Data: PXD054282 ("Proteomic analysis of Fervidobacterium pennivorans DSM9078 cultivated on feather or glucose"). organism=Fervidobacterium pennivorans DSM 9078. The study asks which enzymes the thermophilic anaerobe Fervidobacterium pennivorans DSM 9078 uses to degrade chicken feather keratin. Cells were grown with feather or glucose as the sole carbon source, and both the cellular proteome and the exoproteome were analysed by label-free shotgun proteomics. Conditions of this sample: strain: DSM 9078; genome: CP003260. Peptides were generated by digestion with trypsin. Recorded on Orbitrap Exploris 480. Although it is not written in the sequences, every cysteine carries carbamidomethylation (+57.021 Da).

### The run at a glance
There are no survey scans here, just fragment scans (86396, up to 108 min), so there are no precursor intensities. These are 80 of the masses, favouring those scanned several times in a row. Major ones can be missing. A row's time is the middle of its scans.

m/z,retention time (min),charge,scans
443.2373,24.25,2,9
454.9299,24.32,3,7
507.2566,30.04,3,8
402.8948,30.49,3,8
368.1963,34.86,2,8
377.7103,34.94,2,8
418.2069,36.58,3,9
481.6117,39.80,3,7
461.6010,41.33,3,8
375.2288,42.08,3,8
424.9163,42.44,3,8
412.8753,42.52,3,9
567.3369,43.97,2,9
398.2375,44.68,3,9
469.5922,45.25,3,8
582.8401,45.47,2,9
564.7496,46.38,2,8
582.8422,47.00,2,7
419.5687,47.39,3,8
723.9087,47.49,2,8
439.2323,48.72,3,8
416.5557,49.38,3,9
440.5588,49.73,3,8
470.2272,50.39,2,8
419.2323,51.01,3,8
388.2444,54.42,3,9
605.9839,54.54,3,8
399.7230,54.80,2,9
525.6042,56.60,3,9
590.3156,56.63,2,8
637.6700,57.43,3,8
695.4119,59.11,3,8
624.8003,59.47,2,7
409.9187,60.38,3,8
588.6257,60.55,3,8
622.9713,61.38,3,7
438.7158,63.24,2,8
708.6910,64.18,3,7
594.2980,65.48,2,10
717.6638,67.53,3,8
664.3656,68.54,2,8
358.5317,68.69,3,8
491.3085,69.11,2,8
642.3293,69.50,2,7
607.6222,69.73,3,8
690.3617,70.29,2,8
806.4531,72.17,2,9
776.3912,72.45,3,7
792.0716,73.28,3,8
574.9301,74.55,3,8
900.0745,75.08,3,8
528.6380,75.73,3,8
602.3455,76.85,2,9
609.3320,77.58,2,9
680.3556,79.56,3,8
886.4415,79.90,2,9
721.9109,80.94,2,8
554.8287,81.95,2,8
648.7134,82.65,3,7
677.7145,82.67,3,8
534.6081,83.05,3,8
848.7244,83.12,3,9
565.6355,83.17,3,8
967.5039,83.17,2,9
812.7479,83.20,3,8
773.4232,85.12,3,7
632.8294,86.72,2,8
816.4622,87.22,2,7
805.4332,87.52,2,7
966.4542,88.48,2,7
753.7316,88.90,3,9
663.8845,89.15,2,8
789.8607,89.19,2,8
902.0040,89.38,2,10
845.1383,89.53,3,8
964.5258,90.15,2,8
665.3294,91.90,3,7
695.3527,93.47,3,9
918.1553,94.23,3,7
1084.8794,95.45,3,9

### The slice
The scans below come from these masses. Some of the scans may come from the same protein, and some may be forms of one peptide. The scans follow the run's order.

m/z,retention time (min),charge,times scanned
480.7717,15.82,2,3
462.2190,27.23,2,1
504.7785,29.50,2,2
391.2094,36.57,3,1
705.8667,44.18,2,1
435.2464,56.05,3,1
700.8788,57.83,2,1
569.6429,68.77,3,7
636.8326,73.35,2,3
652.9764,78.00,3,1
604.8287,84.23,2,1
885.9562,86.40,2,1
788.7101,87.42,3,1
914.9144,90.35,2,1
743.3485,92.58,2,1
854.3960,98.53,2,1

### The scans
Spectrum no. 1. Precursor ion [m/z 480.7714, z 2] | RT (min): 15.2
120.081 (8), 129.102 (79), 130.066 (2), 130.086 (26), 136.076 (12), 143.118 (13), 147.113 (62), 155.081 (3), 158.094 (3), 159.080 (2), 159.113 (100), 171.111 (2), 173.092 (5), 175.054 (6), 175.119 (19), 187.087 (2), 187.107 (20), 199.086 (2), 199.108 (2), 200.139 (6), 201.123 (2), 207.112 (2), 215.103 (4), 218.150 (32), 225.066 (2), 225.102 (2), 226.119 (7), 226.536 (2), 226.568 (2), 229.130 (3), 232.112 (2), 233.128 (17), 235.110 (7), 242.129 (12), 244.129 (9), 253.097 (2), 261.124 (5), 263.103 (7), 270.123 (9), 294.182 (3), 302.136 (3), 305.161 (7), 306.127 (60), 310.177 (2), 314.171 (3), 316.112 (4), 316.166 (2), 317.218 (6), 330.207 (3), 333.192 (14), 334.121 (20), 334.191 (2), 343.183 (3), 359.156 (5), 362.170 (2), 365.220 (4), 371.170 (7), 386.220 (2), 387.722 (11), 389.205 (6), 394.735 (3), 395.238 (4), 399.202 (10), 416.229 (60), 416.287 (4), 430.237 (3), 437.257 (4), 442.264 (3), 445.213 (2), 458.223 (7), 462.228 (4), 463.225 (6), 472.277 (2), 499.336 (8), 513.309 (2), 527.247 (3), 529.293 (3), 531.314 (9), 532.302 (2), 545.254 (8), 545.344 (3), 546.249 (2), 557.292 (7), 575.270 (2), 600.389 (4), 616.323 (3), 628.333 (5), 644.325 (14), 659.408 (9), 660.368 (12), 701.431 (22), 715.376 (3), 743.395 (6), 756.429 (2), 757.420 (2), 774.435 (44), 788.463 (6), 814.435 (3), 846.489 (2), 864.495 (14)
Annotated peaks:
m/z 147.113: y1 +K
m/z 218.150: y2 +A
m/z 317.218: y3 +V
m/z 416.287: y4 +V
m/z 531.314: y5 +D
m/z 659.408: y6 +K
m/z 330.207: y6(2+)
m/z 774.435: y7 +D
m/z 387.722: y7(2+)
m/z 437.257: y8(2+) +V
m/z 187.107: b2 +SV
m/z 302.136: b3 +D
m/z 545.254: b5 +KD
m/z 644.325: b6 +V
m/z 743.395: b7 +V
m/z 814.435: b8 +A
m/z 129.102: y1-H2O
m/z 130.086: y1-NH3
m/z 200.139: y2-H2O
m/z 201.123: y2-NH3
m/z 513.309: y5-H2O
m/z 756.429: y7-H2O
m/z 527.247: b5-H2O
m/z 399.202: b8-NH3(2+)
m/z 159.113: a2
m/z 314.171: DVV internal
m/z 359.156: DKD internal
m/z 442.264: KDVV internal
m/z 458.223: VDKD internal
Candidates, best first:
1. SVDKDVVAK (very high, 99%)
Protein: Periplasmic component of amino acid ABC-type transporter/signal transduction system (Ferpe_1931, H9UEN7)

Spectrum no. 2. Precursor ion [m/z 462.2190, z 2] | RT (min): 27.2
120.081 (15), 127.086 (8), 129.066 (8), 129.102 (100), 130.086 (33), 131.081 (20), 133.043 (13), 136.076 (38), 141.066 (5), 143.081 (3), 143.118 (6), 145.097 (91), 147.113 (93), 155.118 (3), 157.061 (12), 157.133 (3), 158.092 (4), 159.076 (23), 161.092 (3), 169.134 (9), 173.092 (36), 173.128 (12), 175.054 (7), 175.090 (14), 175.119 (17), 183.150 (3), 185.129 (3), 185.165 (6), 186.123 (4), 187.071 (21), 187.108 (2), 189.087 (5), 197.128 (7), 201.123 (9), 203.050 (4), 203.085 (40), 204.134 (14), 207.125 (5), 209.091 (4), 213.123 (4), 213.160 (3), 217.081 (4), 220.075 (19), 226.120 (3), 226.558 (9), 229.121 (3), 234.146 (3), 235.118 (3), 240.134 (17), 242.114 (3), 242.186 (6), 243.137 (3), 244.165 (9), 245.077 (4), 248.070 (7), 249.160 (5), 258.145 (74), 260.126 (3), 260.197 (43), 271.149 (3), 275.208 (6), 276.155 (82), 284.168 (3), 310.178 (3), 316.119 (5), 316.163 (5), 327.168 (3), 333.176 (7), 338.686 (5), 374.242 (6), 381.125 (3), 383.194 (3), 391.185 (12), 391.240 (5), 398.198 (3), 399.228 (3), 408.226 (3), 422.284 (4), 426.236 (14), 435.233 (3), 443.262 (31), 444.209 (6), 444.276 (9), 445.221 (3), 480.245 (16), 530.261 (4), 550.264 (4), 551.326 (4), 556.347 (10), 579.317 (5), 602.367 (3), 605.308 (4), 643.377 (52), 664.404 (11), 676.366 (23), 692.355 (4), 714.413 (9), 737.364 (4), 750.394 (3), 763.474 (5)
Annotated peaks:
m/z 147.113: y1 +K
m/z 276.155: y2 +E
m/z 333.176: y3 +G
m/z 480.245: y4 +F
m/z 579.317: y5 +V
m/z 676.366: y6 +P
m/z 338.686: y6(2+)
m/z 248.070: b2 +CS
m/z 129.102: y1-H2O
m/z 130.086: y1-NH3
m/z 258.145: y2-H2O
m/z 133.043: a1
m/z 220.075: a2
m/z 530.261: PVFGE internal
m/z 120.081: F immonium
Candidates, best first:
1. CSPVFGEK (very high, 99%)
Protein: Periplasmic component of amino acid ABC-type transporter/signal transduction system (Ferpe_1931, H9UEN7)

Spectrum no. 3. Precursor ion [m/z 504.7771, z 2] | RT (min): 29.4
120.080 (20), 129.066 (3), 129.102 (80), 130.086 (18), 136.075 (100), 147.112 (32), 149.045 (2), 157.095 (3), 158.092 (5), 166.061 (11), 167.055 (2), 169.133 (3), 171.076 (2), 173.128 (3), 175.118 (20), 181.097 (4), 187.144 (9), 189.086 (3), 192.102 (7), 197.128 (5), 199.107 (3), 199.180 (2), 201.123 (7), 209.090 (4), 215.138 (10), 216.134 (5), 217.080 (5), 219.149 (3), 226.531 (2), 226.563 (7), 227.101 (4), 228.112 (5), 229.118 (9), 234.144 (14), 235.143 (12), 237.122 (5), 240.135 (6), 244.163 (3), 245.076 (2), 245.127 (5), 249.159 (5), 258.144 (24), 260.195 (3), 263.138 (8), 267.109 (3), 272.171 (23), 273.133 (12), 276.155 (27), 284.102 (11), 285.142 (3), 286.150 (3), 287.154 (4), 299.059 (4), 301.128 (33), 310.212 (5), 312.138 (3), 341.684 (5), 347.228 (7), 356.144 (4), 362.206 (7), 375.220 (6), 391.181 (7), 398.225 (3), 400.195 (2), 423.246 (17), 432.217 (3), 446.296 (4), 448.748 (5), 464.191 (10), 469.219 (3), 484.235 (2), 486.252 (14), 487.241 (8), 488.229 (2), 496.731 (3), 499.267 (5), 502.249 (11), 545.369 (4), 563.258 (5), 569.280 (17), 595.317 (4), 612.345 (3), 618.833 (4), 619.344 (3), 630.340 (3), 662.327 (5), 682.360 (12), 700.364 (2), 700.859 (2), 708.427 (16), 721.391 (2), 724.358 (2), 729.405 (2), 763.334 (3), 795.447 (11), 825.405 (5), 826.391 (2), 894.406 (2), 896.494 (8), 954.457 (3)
Annotated peaks:
m/z 147.112: y1 +K
m/z 234.144: y2 +S
m/z 347.228: y3 +L
m/z 446.296: y4 +V
m/z 545.369: y5 +V
m/z 708.427: y6 +Y
m/z 423.246: y7(2+) +H
m/z 301.128: b2 +YH
m/z 464.191: b3 +Y
m/z 563.258: b4 +V
m/z 662.327: b5 +V
m/z 129.102: y1-H2O
m/z 130.086: y1-NH3
m/z 216.134: y2-H2O
m/z 215.138: y4-NH3(2+)
m/z 273.133: a2
m/z 362.206: YVV internal
m/z 400.195: HYV internal
m/z 499.267: HYVV internal
m/z 136.075: Y immonium
Candidates, best first:
1. YHYVVLSK (very high, 99%)
Protein: Periplasmic component of amino acid ABC-type transporter/signal transduction system (Ferpe_1931, H9UEN7)

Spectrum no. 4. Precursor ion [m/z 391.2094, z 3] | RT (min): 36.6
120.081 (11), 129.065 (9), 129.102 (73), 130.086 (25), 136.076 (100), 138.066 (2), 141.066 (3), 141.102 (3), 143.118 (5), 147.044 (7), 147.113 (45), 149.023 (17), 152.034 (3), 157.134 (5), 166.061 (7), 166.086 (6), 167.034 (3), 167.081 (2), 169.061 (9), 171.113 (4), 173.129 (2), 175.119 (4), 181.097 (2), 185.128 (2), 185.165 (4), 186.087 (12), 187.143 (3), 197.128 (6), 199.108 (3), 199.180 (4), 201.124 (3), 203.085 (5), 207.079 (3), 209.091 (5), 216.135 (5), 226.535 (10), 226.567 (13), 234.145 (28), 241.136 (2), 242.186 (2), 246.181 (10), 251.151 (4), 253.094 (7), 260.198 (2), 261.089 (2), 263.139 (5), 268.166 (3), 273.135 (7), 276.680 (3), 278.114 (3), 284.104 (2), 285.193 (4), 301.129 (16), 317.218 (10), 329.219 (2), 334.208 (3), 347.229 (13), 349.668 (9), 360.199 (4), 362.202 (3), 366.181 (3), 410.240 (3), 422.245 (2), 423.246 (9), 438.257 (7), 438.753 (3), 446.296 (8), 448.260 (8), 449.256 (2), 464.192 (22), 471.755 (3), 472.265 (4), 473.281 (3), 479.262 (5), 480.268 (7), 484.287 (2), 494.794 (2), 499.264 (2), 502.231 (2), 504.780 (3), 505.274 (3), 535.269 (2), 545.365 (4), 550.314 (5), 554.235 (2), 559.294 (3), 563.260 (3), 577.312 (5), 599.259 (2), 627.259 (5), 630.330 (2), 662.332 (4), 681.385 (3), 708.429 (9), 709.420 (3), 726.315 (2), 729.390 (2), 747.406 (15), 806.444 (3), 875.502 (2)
Compared with scan 3, the neutral mass is about 163.07 Da heavier. Recurring here: scan 3's y1, y2, y3, y4, y5, y6 and y7(2+). Moved by the same mass: that scan's b2 to 464.192 (b3 here), b3 to 627.259 (b4 here), b4 to 726.315 (b5 here).
Annotated peaks:
m/z 147.113: y1 +K
m/z 234.145: y2 +S
m/z 347.229: y3 +L
m/z 446.296: y4 +V
m/z 545.365: y5 +V
m/z 708.429: y6 +Y
m/z 423.246: y7(2+) +H
m/z 504.780: y8(2+) +Y
m/z 464.192: b3 +YYH
m/z 627.259: b4 +Y
m/z 726.315: b5 +V
m/z 129.102: y1-H2O
m/z 130.086: y1-NH3
m/z 216.135: y2-H2O
m/z 329.219: y3-H2O
m/z 599.259: a4
m/z 499.264: HYVV internal
m/z 563.260: YHYV internal
m/z 136.076: Y immonium
Candidates, best first:
1. YYHYVVLSK (very high, 99%)
Protein: Periplasmic component of amino acid ABC-type transporter/signal transduction system (Ferpe_1931, H9UEN7)
Another precursor seems to contribute: GQIKGLEMAVK (3+), giving b2 186.087, y2 246.181, y3 317.218, y4 448.260, b5 484.287, y7 747.406, y8 875.502

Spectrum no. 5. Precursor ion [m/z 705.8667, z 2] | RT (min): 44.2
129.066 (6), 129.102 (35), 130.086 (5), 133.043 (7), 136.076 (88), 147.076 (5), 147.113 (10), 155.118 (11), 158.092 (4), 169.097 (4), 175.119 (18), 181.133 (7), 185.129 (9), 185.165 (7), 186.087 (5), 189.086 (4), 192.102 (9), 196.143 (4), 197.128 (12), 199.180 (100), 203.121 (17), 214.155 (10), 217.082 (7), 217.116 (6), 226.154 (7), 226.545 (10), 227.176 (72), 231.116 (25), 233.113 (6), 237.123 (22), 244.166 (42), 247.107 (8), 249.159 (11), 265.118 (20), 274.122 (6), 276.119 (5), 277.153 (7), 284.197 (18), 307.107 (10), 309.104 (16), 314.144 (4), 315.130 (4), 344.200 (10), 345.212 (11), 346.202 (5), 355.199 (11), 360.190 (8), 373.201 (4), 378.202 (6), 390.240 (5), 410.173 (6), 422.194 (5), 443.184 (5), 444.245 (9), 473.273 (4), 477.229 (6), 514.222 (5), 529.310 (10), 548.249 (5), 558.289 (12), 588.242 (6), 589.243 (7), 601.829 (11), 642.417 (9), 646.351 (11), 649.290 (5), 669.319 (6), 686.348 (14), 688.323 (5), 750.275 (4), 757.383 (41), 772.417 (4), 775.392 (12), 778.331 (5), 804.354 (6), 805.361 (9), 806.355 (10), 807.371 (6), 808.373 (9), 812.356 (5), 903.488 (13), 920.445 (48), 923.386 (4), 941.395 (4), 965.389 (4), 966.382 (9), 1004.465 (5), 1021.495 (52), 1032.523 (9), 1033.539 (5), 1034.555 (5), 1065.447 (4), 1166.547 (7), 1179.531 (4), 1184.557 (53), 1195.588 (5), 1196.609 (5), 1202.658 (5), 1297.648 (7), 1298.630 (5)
Annotated peaks:
m/z 147.113: y1 +K
m/z 244.166: y2 +P
m/z 444.245: y4 +AE
m/z 558.289: y5 +N
m/z 686.348: y6 +Q
m/z 757.383: y7 +A
m/z 920.445: y8 +Y
m/z 1021.495: y9 +T
m/z 1184.557: y10 +Y
m/z 1297.648: y11 +L
m/z 227.176: b2 +IL
m/z 390.240: b3 +Y
m/z 129.102: y1-H2O
m/z 130.086: y1-NH3
m/z 226.154: y2-H2O
m/z 355.199: y3-H2O
m/z 669.319: y6-NH3
m/z 1004.465: y9-NH3
m/z 1166.547: y10-H2O
m/z 473.273: b4-H2O
m/z 199.180: a2
m/z 158.092: NA-CO internal
m/z 186.087: NA internal
m/z 237.123: YT-CO internal
m/z 247.107: YT-H2O internal
m/z 249.159: LY-CO internal
m/z 265.118: YT internal
m/z 277.153: LY internal
m/z 314.144: AQN internal
m/z 315.130: NAE internal
m/z 360.190: LYT-H2O internal
m/z 378.202: LYT internal
m/z 136.076: Y immonium
Candidates, best first:
1. ILYTYAQNAEPK (very high, 99%)
Protein: Periplasmic component of amino acid ABC-type transporter/signal transduction system (Ferpe_1931, H9UEN7)

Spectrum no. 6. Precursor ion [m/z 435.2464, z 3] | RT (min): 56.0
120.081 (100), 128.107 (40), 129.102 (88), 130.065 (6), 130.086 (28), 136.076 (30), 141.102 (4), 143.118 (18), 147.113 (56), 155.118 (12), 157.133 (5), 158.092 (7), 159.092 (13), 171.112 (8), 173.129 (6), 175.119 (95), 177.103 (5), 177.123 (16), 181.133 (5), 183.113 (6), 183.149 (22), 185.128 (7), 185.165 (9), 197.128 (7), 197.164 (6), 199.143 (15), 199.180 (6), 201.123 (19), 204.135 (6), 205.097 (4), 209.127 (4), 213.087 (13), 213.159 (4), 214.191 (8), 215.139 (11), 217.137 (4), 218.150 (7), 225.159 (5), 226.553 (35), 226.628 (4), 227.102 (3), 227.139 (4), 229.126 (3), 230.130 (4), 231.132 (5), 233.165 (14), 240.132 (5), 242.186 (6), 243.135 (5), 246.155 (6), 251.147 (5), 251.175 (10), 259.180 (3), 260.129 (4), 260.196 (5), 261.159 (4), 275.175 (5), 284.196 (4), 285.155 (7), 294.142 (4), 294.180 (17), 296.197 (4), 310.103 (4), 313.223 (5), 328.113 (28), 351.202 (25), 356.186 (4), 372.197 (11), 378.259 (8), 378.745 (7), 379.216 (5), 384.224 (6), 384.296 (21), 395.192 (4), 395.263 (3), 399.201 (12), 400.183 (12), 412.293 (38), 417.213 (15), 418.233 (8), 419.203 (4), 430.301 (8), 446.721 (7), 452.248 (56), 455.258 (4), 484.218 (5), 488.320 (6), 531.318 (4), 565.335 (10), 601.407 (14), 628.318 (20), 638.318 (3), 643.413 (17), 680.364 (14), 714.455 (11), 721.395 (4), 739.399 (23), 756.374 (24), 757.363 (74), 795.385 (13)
Annotated peaks:
m/z 147.113: y1 +K
m/z 294.180: y2 +F
m/z 351.202: y3 +G
m/z 452.248: y4 +T
m/z 226.628: y4(2+)
m/z 565.335: y5 +I
m/z 680.364: y6 +D
m/z 795.385: y7 +D
m/z 446.721: y8(2+) +P
m/z 242.186: b2 +KI
m/z 313.223: b3 +A
m/z 412.293: b4 +V
m/z 739.399: b7 +PDD
m/z 129.102: y1-H2O
m/z 130.086: y1-NH3
m/z 225.159: b2-NH3
m/z 296.197: b3-NH3
m/z 395.263: b4-NH3
m/z 721.395: b7-H2O
m/z 418.233: b8-NH3(2+)
m/z 214.191: a2
m/z 384.296: a4
m/z 284.196: IAV internal
m/z 328.113: PDD internal
m/z 120.081: F immonium
Candidates, best first:
1. KIAVPDDITGFK (very high, 99%)
Protein: Periplasmic component of amino acid ABC-type transporter/signal transduction system (Ferpe_1931, H9UEN7)

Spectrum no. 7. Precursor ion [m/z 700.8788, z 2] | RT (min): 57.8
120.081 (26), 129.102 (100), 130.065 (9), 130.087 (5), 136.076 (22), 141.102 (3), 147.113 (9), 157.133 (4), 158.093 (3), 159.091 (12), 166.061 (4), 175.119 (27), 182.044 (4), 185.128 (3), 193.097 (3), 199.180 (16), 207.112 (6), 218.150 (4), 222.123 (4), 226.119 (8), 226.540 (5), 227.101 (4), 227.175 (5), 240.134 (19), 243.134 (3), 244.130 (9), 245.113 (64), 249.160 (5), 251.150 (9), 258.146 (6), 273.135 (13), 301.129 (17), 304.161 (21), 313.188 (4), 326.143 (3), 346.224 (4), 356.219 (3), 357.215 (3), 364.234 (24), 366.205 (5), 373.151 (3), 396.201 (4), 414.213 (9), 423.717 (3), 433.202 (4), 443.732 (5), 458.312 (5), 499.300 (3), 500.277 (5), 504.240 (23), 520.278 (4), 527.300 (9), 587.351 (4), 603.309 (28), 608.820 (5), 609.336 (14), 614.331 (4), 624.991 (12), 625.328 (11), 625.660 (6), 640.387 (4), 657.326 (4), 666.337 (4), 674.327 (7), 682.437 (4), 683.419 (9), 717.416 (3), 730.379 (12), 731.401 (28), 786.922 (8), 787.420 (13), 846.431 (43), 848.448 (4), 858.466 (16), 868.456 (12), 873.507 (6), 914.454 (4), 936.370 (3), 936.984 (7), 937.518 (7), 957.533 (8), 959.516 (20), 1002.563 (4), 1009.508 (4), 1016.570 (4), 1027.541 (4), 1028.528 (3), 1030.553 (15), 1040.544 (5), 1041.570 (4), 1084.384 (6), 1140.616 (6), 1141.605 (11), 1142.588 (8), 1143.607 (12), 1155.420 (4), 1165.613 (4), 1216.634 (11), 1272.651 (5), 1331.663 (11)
Annotated peaks:
m/z 175.119: y1 +R
m/z 587.351: y5
m/z 858.466: y8 +GVD
m/z 957.533: y9 +V
m/z 1143.607: y10 +W
m/z 1272.651: y11 +E
m/z 258.146: b2 +KE
m/z 158.093: y1-NH3
m/z 240.134: b2-H2O
m/z 159.091: W immonium
Candidates, best first:
1. KEWVGVDVDVVR (high, 90%)
Protein: Periplasmic component of amino acid ABC-type transporter/signal transduction system (Ferpe_1931, H9UEN7)
Another precursor seems to contribute: ILHYIKDWAIDKVAEER (3+), giving b2 227.175, y2 304.161, b3 364.234, y3 433.202, y4 504.240, b4 527.300, y5 603.309, y6 731.401, y7 846.431, y8 959.516, y9 1030.553, b9 1140.616, y10 1216.634, y11 1331.663

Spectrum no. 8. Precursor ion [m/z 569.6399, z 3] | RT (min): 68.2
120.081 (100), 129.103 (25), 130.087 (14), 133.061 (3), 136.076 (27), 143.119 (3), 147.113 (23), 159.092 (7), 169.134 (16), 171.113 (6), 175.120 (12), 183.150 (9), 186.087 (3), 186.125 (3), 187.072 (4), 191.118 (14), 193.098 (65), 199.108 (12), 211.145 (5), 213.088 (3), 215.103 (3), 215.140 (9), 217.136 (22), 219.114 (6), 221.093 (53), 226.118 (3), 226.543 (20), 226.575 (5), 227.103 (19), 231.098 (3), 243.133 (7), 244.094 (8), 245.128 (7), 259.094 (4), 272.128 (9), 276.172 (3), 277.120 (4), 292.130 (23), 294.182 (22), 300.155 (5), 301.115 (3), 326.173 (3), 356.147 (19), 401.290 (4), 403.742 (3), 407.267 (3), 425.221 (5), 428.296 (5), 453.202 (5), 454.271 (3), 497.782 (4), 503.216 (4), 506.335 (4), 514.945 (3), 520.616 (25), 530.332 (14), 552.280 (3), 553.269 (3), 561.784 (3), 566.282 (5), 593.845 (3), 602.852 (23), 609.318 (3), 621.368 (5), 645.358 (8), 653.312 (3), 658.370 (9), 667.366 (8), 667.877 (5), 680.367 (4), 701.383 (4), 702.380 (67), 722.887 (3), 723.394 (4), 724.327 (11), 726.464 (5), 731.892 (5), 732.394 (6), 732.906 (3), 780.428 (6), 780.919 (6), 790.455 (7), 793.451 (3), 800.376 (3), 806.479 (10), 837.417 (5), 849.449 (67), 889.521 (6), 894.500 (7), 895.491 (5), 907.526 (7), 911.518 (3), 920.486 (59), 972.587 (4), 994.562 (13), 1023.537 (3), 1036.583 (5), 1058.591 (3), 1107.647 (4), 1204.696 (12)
Annotated peaks:
m/z 147.113: y1 +K
m/z 294.182: y2 +F
m/z 407.267: y3 +L
m/z 506.335: y4 +V
m/z 621.368: y5 +D
m/z 806.479: y7 +GK
m/z 403.742: y7(2+)
m/z 907.526: y8 +T
m/z 454.271: y8(2+)
m/z 994.562: y9 +S
m/z 497.782: y9(2+)
m/z 1107.647: y10 +L
m/z 1204.696: y11 +P
m/z 602.852: y11(2+)
m/z 667.366: y12(2+) +E
m/z 731.892: y13(2+) +E
m/z 780.428: y14(2+) +P
m/z 520.616: y14(3+)
m/z 245.128: b2 +FP
m/z 503.216: b4 +EE
m/z 800.376: b7 +PLS
m/z 129.103: y1-H2O
m/z 130.087: y1-NH3
m/z 276.172: y2-H2O
m/z 889.521: y8-H2O
m/z 593.845: y11-H2O(2+)
m/z 658.370: y12-H2O(2+)
m/z 722.887: y13-H2O(2+)
m/z 217.136: a2
m/z 356.147: PEE internal
m/z 453.202: PEEP internal
m/z 566.282: PEEPL internal
m/z 653.312: PEEPLS internal
m/z 120.081: F immonium
m/z 723.394: y13-H2O(2+) isotope
m/z 732.394: y13(2+) isotope
Candidates, best first:
1. FPEEPLSTGKDVLFK (very high, 99%)
Protein: Periplasmic component of amino acid ABC-type transporter/signal transduction system (Ferpe_1931, H9UEN7)

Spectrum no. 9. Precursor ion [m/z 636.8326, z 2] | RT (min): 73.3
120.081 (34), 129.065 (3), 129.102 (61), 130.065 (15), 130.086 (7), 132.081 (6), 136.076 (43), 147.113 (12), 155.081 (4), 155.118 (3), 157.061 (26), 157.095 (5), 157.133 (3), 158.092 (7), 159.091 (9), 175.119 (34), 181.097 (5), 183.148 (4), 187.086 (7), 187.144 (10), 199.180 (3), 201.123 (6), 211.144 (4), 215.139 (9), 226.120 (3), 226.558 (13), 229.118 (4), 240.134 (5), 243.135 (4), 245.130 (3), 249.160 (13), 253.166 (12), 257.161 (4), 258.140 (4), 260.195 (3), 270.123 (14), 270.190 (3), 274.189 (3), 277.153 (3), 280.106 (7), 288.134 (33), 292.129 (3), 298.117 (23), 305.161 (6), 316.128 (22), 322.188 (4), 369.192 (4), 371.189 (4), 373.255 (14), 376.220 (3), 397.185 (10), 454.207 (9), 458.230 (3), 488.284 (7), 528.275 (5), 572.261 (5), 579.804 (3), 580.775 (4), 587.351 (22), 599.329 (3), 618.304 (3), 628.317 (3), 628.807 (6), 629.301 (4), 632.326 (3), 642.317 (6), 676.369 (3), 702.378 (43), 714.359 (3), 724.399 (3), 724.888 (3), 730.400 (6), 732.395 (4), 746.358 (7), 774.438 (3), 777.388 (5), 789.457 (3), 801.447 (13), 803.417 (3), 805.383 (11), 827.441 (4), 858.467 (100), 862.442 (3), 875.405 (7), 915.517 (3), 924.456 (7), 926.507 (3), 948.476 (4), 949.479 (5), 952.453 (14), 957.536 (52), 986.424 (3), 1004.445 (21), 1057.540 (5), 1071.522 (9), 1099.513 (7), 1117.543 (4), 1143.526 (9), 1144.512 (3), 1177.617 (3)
Against scan 7, this peptide measures about 128.09 Da lighter. Recurring here: scan 7's y1, y5, y8 and y9.
Annotated peaks:
m/z 175.119: y1 +R
m/z 274.189: y2 +V
m/z 373.255: y3 +V
m/z 488.284: y4 +D
m/z 587.351: y5 +V
m/z 702.378: y6 +D
m/z 801.447: y7 +V
m/z 858.467: y8 +G
m/z 957.536: y9 +V
m/z 316.128: b2 +EW
m/z 158.092: y1-NH3
m/z 257.161: y2-NH3
m/z 298.117: b2-H2O
m/z 397.185: b3-H2O
m/z 454.207: b4-H2O
m/z 288.134: a2
m/z 628.317: precursor-NH3(2+)
m/z 129.102: VG-CO internal
m/z 157.095: VG internal
m/z 159.091: W immonium
Candidates, best first:
1. EWVGVDVDVVR (very high, 99%)
Protein: Periplasmic component of amino acid ABC-type transporter/signal transduction system (Ferpe_1931, H9UEN7)

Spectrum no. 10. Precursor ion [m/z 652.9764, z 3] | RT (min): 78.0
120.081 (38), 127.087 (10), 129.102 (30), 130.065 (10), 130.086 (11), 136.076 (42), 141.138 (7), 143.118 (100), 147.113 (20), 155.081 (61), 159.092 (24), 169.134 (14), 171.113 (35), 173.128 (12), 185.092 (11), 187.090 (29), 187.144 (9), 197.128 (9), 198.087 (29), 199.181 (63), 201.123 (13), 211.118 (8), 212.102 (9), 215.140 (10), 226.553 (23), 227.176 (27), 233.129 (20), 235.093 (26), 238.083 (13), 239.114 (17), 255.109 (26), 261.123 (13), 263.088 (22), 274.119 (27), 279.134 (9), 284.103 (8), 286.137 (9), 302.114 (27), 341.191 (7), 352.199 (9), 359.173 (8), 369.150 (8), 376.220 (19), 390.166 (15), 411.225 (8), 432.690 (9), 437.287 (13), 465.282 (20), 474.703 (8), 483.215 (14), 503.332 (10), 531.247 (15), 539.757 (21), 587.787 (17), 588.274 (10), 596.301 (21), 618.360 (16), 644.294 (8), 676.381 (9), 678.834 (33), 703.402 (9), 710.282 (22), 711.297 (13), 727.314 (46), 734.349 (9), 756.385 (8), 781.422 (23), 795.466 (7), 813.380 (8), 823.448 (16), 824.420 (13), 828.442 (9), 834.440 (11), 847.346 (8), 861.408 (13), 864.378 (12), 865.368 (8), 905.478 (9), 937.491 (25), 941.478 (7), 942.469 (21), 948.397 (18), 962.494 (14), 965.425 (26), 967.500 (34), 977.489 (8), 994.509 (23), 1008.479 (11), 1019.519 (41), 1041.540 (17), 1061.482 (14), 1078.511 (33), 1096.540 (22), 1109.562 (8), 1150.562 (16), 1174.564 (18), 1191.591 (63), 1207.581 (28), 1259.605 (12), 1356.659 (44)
Annotated peaks:
m/z 147.113: y1 +K
m/z 503.332: y4 +TVR
m/z 618.360: y5 +D
m/z 781.422: y6 +Y
m/z 967.500: y7 +W
m/z 1096.540: y8 +E
m/z 1259.605: y9 +Y
m/z 1356.659: y10 +P
m/z 678.834: y10(2+)
m/z 171.113: b2 +AV
m/z 286.137: b3 +D
m/z 129.102: y1-H2O
m/z 130.086: y1-NH3
m/z 734.349: y11-H2O(2+)
m/z 143.118: a2
m/z 390.166: EPY internal
m/z 136.076: Y immonium
m/z 159.092: W immonium
Candidates, best first:
1. AVDWEPYEWYDTVRK (very high, 99%)
Protein: Periplasmic component of amino acid ABC-type transporter/signal transduction system (Ferpe_1931, H9UEN7)

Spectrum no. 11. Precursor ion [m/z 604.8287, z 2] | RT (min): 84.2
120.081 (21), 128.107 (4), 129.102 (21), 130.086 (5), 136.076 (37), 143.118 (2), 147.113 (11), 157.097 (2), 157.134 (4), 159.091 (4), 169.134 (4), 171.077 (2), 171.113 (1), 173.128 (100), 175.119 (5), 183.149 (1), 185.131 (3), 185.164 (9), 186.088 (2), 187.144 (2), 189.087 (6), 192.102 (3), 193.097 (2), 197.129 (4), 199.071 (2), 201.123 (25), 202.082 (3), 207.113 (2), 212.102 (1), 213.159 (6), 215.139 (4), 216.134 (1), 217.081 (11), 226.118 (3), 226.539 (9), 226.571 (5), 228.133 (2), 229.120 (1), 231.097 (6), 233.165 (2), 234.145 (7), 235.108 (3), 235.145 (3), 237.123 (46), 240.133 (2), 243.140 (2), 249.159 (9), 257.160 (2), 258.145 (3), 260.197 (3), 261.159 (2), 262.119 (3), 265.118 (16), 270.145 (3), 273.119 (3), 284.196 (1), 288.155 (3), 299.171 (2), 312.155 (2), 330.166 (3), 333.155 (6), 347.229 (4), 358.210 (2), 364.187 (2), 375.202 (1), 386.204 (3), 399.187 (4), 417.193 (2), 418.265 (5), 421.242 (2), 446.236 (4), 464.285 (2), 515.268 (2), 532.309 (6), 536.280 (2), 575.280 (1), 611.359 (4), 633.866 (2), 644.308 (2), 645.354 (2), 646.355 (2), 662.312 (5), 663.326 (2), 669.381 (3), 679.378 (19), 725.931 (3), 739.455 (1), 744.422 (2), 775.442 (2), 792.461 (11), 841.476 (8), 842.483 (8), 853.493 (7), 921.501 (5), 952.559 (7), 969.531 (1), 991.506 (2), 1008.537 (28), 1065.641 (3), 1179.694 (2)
Annotated peaks:
m/z 147.113: y1 +K
m/z 234.145: y2 +S
m/z 347.229: y3 +L
m/z 418.265: y4 +A
m/z 532.309: y5 +N
m/z 679.378: y6 +F
m/z 792.461: y7 +I
m/z 921.501: y8 +E
m/z 1008.537: y9 +S
m/z 201.123: b2 +SI
m/z 288.155: b3 +S
m/z 417.193: b4 +E
m/z 129.102: y1-H2O
m/z 130.086: y1-NH3
m/z 216.134: y2-H2O
m/z 258.145: y5-NH3(2+)
m/z 991.506: y9-NH3
m/z 270.145: b3-H2O
m/z 399.187: b4-H2O
m/z 173.128: a2
m/z 186.088: NA internal
m/z 189.087: SE-CO internal
m/z 199.071: SE-H2O internal
m/z 217.081: SE internal
m/z 233.165: IF-CO internal
m/z 261.159: IF internal
m/z 262.119: FN internal
m/z 299.171: NAL internal
m/z 312.155: ISE-H2O internal
m/z 330.166: ISE internal
m/z 333.155: FNA internal
m/z 375.202: IFN internal
m/z 386.204: NALS internal
m/z 446.236: IFNA internal
m/z 120.081: F immonium
Candidates, best first:
1. SISEIFNALSK (very high, 99%)
Protein: Periplasmic component of amino acid ABC-type transporter/signal transduction system (Ferpe_1931, H9UEN7)
Another precursor seems to contribute: TYVLASNLVNKFGFIK (3+), giving y2 260.197, b2 265.118, b3 364.187, y4 464.285, y5 611.359, y6 739.455, y7 853.493, y8 952.559, y9 1065.641, y10 1179.694

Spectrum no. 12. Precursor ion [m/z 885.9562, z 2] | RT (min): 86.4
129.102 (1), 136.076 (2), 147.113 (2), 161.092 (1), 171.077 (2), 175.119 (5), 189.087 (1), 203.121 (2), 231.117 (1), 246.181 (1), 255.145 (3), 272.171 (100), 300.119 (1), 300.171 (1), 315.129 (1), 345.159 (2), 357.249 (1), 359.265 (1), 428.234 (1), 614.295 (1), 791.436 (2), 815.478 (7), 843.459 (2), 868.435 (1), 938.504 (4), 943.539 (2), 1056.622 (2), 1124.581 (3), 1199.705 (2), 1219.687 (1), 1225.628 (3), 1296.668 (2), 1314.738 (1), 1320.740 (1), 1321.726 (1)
Annotated peaks:
m/z 175.119: y1 +R
m/z 815.478: y7
m/z 943.539: y8 +Q
m/z 1056.622: y9 +L
m/z 1219.687: y10 +Y
m/z 1320.740: y11 +T
m/z 189.087: a2
m/z 136.076: Y immonium
Candidates, best first:
1. ESYATYLQPPLYGLR (high, 90%)
Protein: Periplasmic component of amino acid ABC-type transporter/signal transduction system (Ferpe_1931, H9UEN7)

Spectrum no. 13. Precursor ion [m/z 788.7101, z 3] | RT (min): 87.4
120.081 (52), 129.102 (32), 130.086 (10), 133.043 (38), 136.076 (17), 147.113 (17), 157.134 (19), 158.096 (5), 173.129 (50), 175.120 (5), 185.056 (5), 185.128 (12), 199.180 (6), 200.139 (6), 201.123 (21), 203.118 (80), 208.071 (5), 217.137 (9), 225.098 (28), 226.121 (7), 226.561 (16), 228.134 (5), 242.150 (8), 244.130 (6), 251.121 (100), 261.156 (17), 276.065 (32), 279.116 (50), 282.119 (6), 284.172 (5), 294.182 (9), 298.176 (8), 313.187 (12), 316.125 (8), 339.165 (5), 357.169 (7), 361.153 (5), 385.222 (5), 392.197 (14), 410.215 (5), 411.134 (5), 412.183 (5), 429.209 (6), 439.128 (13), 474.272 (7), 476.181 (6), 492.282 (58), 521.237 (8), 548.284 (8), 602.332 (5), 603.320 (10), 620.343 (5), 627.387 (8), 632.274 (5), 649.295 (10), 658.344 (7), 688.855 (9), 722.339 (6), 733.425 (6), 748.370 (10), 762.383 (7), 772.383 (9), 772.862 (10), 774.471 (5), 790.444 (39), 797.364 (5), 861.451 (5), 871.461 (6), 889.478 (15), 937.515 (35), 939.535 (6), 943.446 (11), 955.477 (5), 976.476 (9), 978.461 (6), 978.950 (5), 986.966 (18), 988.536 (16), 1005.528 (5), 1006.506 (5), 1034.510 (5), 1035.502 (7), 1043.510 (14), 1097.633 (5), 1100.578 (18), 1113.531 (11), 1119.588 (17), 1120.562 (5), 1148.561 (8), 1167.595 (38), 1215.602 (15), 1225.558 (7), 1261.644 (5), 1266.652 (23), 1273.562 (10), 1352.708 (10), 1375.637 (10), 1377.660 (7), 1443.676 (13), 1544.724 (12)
Annotated peaks:
m/z 147.113: y1 +K
m/z 261.156: y2 +N
m/z 521.237: y4 +EM
m/z 649.295: y5 +Q
m/z 748.370: y6 +V
m/z 861.451: y7 +I
m/z 976.476: y8 +D
m/z 1113.531: y9 +H
m/z 1273.562: y10 +C
m/z 1443.676: y12 +GL
m/z 722.339: y12(2+)
m/z 1544.724: y13 +T
m/z 772.862: y13(2+)
m/z 943.446: y17(2+)
m/z 1043.510: y19(2+) +LS
m/z 279.116: b2 +FM
m/z 392.197: b3 +L
m/z 978.461: b10
m/z 986.966: b18(2+)
m/z 129.102: y1-H2O
m/z 130.086: y1-NH3
m/z 244.130: y2-NH3
m/z 632.274: y5-NH3
m/z 1034.510: y19-H2O(2+)
m/z 251.121: a2
m/z 316.125: SGGN internal
m/z 120.081: F immonium
m/z 133.043: C(cam) immonium
Candidates, best first:
1. FMLSGGNITGLCHDIVQEMNK (very high, 99%)
Protein: Periplasmic component of amino acid ABC-type transporter/signal transduction system (Ferpe_1931, H9UEN7)
Another precursor seems to contribute: SLCDYFGLQPTFK (2+), giving b2 201.123, y2 294.182, b3 361.153, b4 476.181, y4 492.282, y5 620.343, y6 733.425, y7 790.444, y8 937.515, y9 1100.578, y10 1215.602, y11 1375.637

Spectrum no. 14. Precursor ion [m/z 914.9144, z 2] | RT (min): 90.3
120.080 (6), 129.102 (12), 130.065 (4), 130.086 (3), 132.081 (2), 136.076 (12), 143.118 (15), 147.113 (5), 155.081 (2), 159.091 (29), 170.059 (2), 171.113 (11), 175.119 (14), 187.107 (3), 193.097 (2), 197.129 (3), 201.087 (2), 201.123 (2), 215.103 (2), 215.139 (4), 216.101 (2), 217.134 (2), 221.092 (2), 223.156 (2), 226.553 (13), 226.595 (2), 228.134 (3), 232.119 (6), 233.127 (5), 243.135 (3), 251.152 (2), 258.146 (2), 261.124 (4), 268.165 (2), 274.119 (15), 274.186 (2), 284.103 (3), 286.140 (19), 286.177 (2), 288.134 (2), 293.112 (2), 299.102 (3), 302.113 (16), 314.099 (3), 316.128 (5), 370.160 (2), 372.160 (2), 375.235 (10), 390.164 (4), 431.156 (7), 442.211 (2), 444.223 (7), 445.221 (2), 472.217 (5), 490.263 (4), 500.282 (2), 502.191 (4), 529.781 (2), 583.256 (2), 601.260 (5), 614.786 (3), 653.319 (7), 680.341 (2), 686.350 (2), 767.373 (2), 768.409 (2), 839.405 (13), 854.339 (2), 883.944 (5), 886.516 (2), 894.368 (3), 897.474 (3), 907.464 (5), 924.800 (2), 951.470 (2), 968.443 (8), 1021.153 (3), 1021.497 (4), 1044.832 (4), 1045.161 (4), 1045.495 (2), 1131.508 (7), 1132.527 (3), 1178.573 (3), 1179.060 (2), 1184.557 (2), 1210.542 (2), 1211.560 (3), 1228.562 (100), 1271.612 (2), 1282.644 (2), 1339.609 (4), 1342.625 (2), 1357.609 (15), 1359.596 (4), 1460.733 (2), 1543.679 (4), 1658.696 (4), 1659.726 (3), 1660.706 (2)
Relative to scan 10, this peptide measures about 128.09 Da lighter. The peaks in common include scan 10's b2 and b3. Shifted by that mass: scan 10's y4 to 375.235 (y3 here), y5 to 490.263 (y4 here), y6 to 653.319 (y5 here), y7 to 839.405 (y6 here), y8 to 968.443 (y7 here).
Annotated peaks:
m/z 175.119: y1 +R
m/z 274.186: y2 +V
m/z 375.235: y3 +T
m/z 490.263: y4 +D
m/z 653.319: y5 +Y
m/z 839.405: y6 +W
m/z 968.443: y7 +E
m/z 1131.508: y8 +Y
m/z 1228.562: y9 +P
m/z 614.786: y9(2+)
m/z 1357.609: y10 +E
m/z 1543.679: y11 +W
m/z 1658.696: y12 +D
m/z 171.113: b2 +AV
m/z 286.140: b3 +D
m/z 472.217: b4 +W
m/z 601.260: b5 +E
m/z 1210.542: y9-H2O
m/z 1339.609: y10-H2O
m/z 583.256: b5-H2O
m/z 143.118: a2
m/z 258.146: a3
m/z 444.223: a4
m/z 187.107: VD-CO internal
m/z 201.123: TV internal
m/z 215.103: VD internal
m/z 233.127: PY-CO internal
m/z 261.124: PY internal
m/z 274.119: DW-CO internal
m/z 288.134: WE-CO internal
m/z 293.112: YE internal
m/z 302.113: DW internal
m/z 316.128: WE internal
m/z 390.164: EPY internal
m/z 431.156: DWE internal
m/z 854.339: PYEWYD internal
m/z 136.076: Y immonium
m/z 159.091: W immonium
Candidates, best first:
1. AVDWEPYEWYDTVR (very high, 99%)
Protein: Periplasmic component of amino acid ABC-type transporter/signal transduction system (Ferpe_1931, H9UEN7)

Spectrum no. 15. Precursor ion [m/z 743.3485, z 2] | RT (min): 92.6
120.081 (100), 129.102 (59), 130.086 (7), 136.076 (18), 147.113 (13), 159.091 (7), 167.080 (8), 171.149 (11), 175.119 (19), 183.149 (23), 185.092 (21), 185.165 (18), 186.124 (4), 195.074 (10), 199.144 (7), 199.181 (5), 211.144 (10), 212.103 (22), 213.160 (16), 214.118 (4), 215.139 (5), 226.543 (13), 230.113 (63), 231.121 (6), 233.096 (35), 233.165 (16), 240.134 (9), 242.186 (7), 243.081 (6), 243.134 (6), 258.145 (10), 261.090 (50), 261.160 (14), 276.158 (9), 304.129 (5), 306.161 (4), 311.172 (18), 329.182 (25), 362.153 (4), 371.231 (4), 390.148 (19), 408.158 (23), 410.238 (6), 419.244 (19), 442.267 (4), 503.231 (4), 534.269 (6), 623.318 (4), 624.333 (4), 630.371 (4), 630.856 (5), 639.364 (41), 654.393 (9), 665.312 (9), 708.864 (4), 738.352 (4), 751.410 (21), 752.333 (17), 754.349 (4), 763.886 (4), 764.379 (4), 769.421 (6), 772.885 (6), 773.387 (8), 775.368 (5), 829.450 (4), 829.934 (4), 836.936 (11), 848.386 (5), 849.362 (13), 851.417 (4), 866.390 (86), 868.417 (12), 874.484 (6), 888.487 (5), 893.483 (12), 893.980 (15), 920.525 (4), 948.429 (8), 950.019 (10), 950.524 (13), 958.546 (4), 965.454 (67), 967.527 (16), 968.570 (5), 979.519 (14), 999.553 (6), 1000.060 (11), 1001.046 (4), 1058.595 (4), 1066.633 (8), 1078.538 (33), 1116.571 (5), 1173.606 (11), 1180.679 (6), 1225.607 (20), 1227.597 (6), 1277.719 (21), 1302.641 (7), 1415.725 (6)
Annotated peaks:
m/z 175.119: y1 +R
m/z 306.161: y2 +M
m/z 419.244: y3 +L
m/z 534.269: y4 +D
m/z 665.312: y5 +M
m/z 866.390: y7 +NS
m/z 965.454: y8 +V
m/z 1078.538: y9 +L
m/z 1225.607: y10 +F
m/z 261.090: b2 +EM
m/z 408.158: b3 +F
m/z 849.362: y7-NH3
m/z 948.429: y8-NH3
m/z 243.081: b2-H2O
m/z 390.148: b3-H2O
m/z 503.231: b4-H2O
m/z 233.096: a2
m/z 120.081: F immonium
Candidates, best first:
1. EMFLVNSMDLMR (very high, 99%)
Protein: Periplasmic component of amino acid ABC-type transporter/signal transduction system (Ferpe_1931, H9UEN7)

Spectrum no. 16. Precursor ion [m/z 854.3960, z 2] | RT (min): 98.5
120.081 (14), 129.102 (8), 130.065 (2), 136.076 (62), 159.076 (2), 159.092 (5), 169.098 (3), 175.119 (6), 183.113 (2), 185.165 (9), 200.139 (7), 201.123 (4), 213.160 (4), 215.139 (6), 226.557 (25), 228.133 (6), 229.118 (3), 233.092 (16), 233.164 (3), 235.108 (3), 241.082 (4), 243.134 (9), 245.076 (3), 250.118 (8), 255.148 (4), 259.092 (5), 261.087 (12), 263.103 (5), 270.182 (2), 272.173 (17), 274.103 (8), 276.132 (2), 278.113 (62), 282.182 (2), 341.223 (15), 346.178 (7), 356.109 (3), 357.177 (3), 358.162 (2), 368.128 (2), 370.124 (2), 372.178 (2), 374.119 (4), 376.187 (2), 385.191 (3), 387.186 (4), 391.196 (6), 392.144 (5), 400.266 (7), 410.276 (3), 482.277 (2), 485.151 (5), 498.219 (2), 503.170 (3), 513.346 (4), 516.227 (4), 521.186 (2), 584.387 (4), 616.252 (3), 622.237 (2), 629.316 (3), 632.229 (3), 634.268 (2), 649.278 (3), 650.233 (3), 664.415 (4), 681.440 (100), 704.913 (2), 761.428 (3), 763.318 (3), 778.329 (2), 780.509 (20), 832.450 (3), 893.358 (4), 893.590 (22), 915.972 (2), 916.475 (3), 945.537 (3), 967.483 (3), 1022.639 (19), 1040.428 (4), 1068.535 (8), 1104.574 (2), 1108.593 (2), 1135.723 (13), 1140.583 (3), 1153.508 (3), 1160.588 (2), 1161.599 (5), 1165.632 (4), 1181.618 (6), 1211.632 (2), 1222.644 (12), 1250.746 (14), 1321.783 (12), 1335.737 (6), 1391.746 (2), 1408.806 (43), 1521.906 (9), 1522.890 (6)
Annotated peaks: none made
Candidates, best first: no reliable match
A peptide near this m/z would explain some peaks: YNIEEEDFISADLELVPALKPR (3+), giving y1 175.119, y2 272.173, b2 278.113, b3 391.196, y3 400.266, y5 584.387, b5 649.278, y6 681.440, b6 778.329, y7 780.509, b7 893.358, y8 893.590, y9 1022.639, b8 1040.428, y10 1135.723, b9 1153.508, y11 1250.746, y12 1321.783, y14 1521.906

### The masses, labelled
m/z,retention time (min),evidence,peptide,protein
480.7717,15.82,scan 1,SVDKDVVAK,Periplasmic component of amino acid ABC-type transporter/signal transduction system (H9UEN7)
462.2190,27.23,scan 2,CSPVFGEK,Periplasmic component of amino acid ABC-type transporter/signal transduction system (H9UEN7)
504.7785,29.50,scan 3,YHYVVLSK,Periplasmic component of amino acid ABC-type transporter/signal transduction system (H9UEN7)
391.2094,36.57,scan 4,YYHYVVLSK,Periplasmic component of amino acid ABC-type transporter/signal transduction system (H9UEN7)
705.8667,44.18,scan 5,ILYTYAQNAEPK,Periplasmic component of amino acid ABC-type transporter/signal transduction system (H9UEN7)
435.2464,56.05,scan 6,KIAVPDDITGFK,Periplasmic component of amino acid ABC-type transporter/signal transduction system (H9UEN7)
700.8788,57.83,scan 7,KEWVGVDVDVVR,Periplasmic component of amino acid ABC-type transporter/signal transduction system (H9UEN7)
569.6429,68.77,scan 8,FPEEPLSTGKDVLFK,Periplasmic component of amino acid ABC-type transporter/signal transduction system (H9UEN7)
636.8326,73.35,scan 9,EWVGVDVDVVR,Periplasmic component of amino acid ABC-type transporter/signal transduction system (H9UEN7)
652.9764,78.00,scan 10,AVDWEPYEWYDTVRK,Periplasmic component of amino acid ABC-type transporter/signal transduction system (H9UEN7)
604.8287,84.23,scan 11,SISEIFNALSK,Periplasmic component of amino acid ABC-type transporter/signal transduction system (H9UEN7)
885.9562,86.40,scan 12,ESYATYLQPPLYGLR,Periplasmic component of amino acid ABC-type transporter/signal transduction system (H9UEN7)
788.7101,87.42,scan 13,FMLSGGNITGLCHDIVQEMNK,Periplasmic component of amino acid ABC-type transporter/signal transduction system (H9UEN7)
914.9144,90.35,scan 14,AVDWEPYEWYDTVR,Periplasmic component of amino acid ABC-type transporter/signal transduction system (H9UEN7)
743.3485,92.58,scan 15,EMFLVNSMDLMR,Periplasmic component of amino acid ABC-type transporter/signal transduction system (H9UEN7)
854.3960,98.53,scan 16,not assigned,-

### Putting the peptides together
- Scans 1, 2, 3, 4, 5, 6, 7, 8, 9, 10, 11, 12, 13, 14 and 15: 15 peptides of Periplasmic component of amino acid ABC-type transporter/signal transduction system (Ferpe_1931, H9UEN7). These scans cover residues 31-63, 81-91, 107-133, 212-229, 266-291, 338-352, 391-402 and 432-439 of its 488 residues.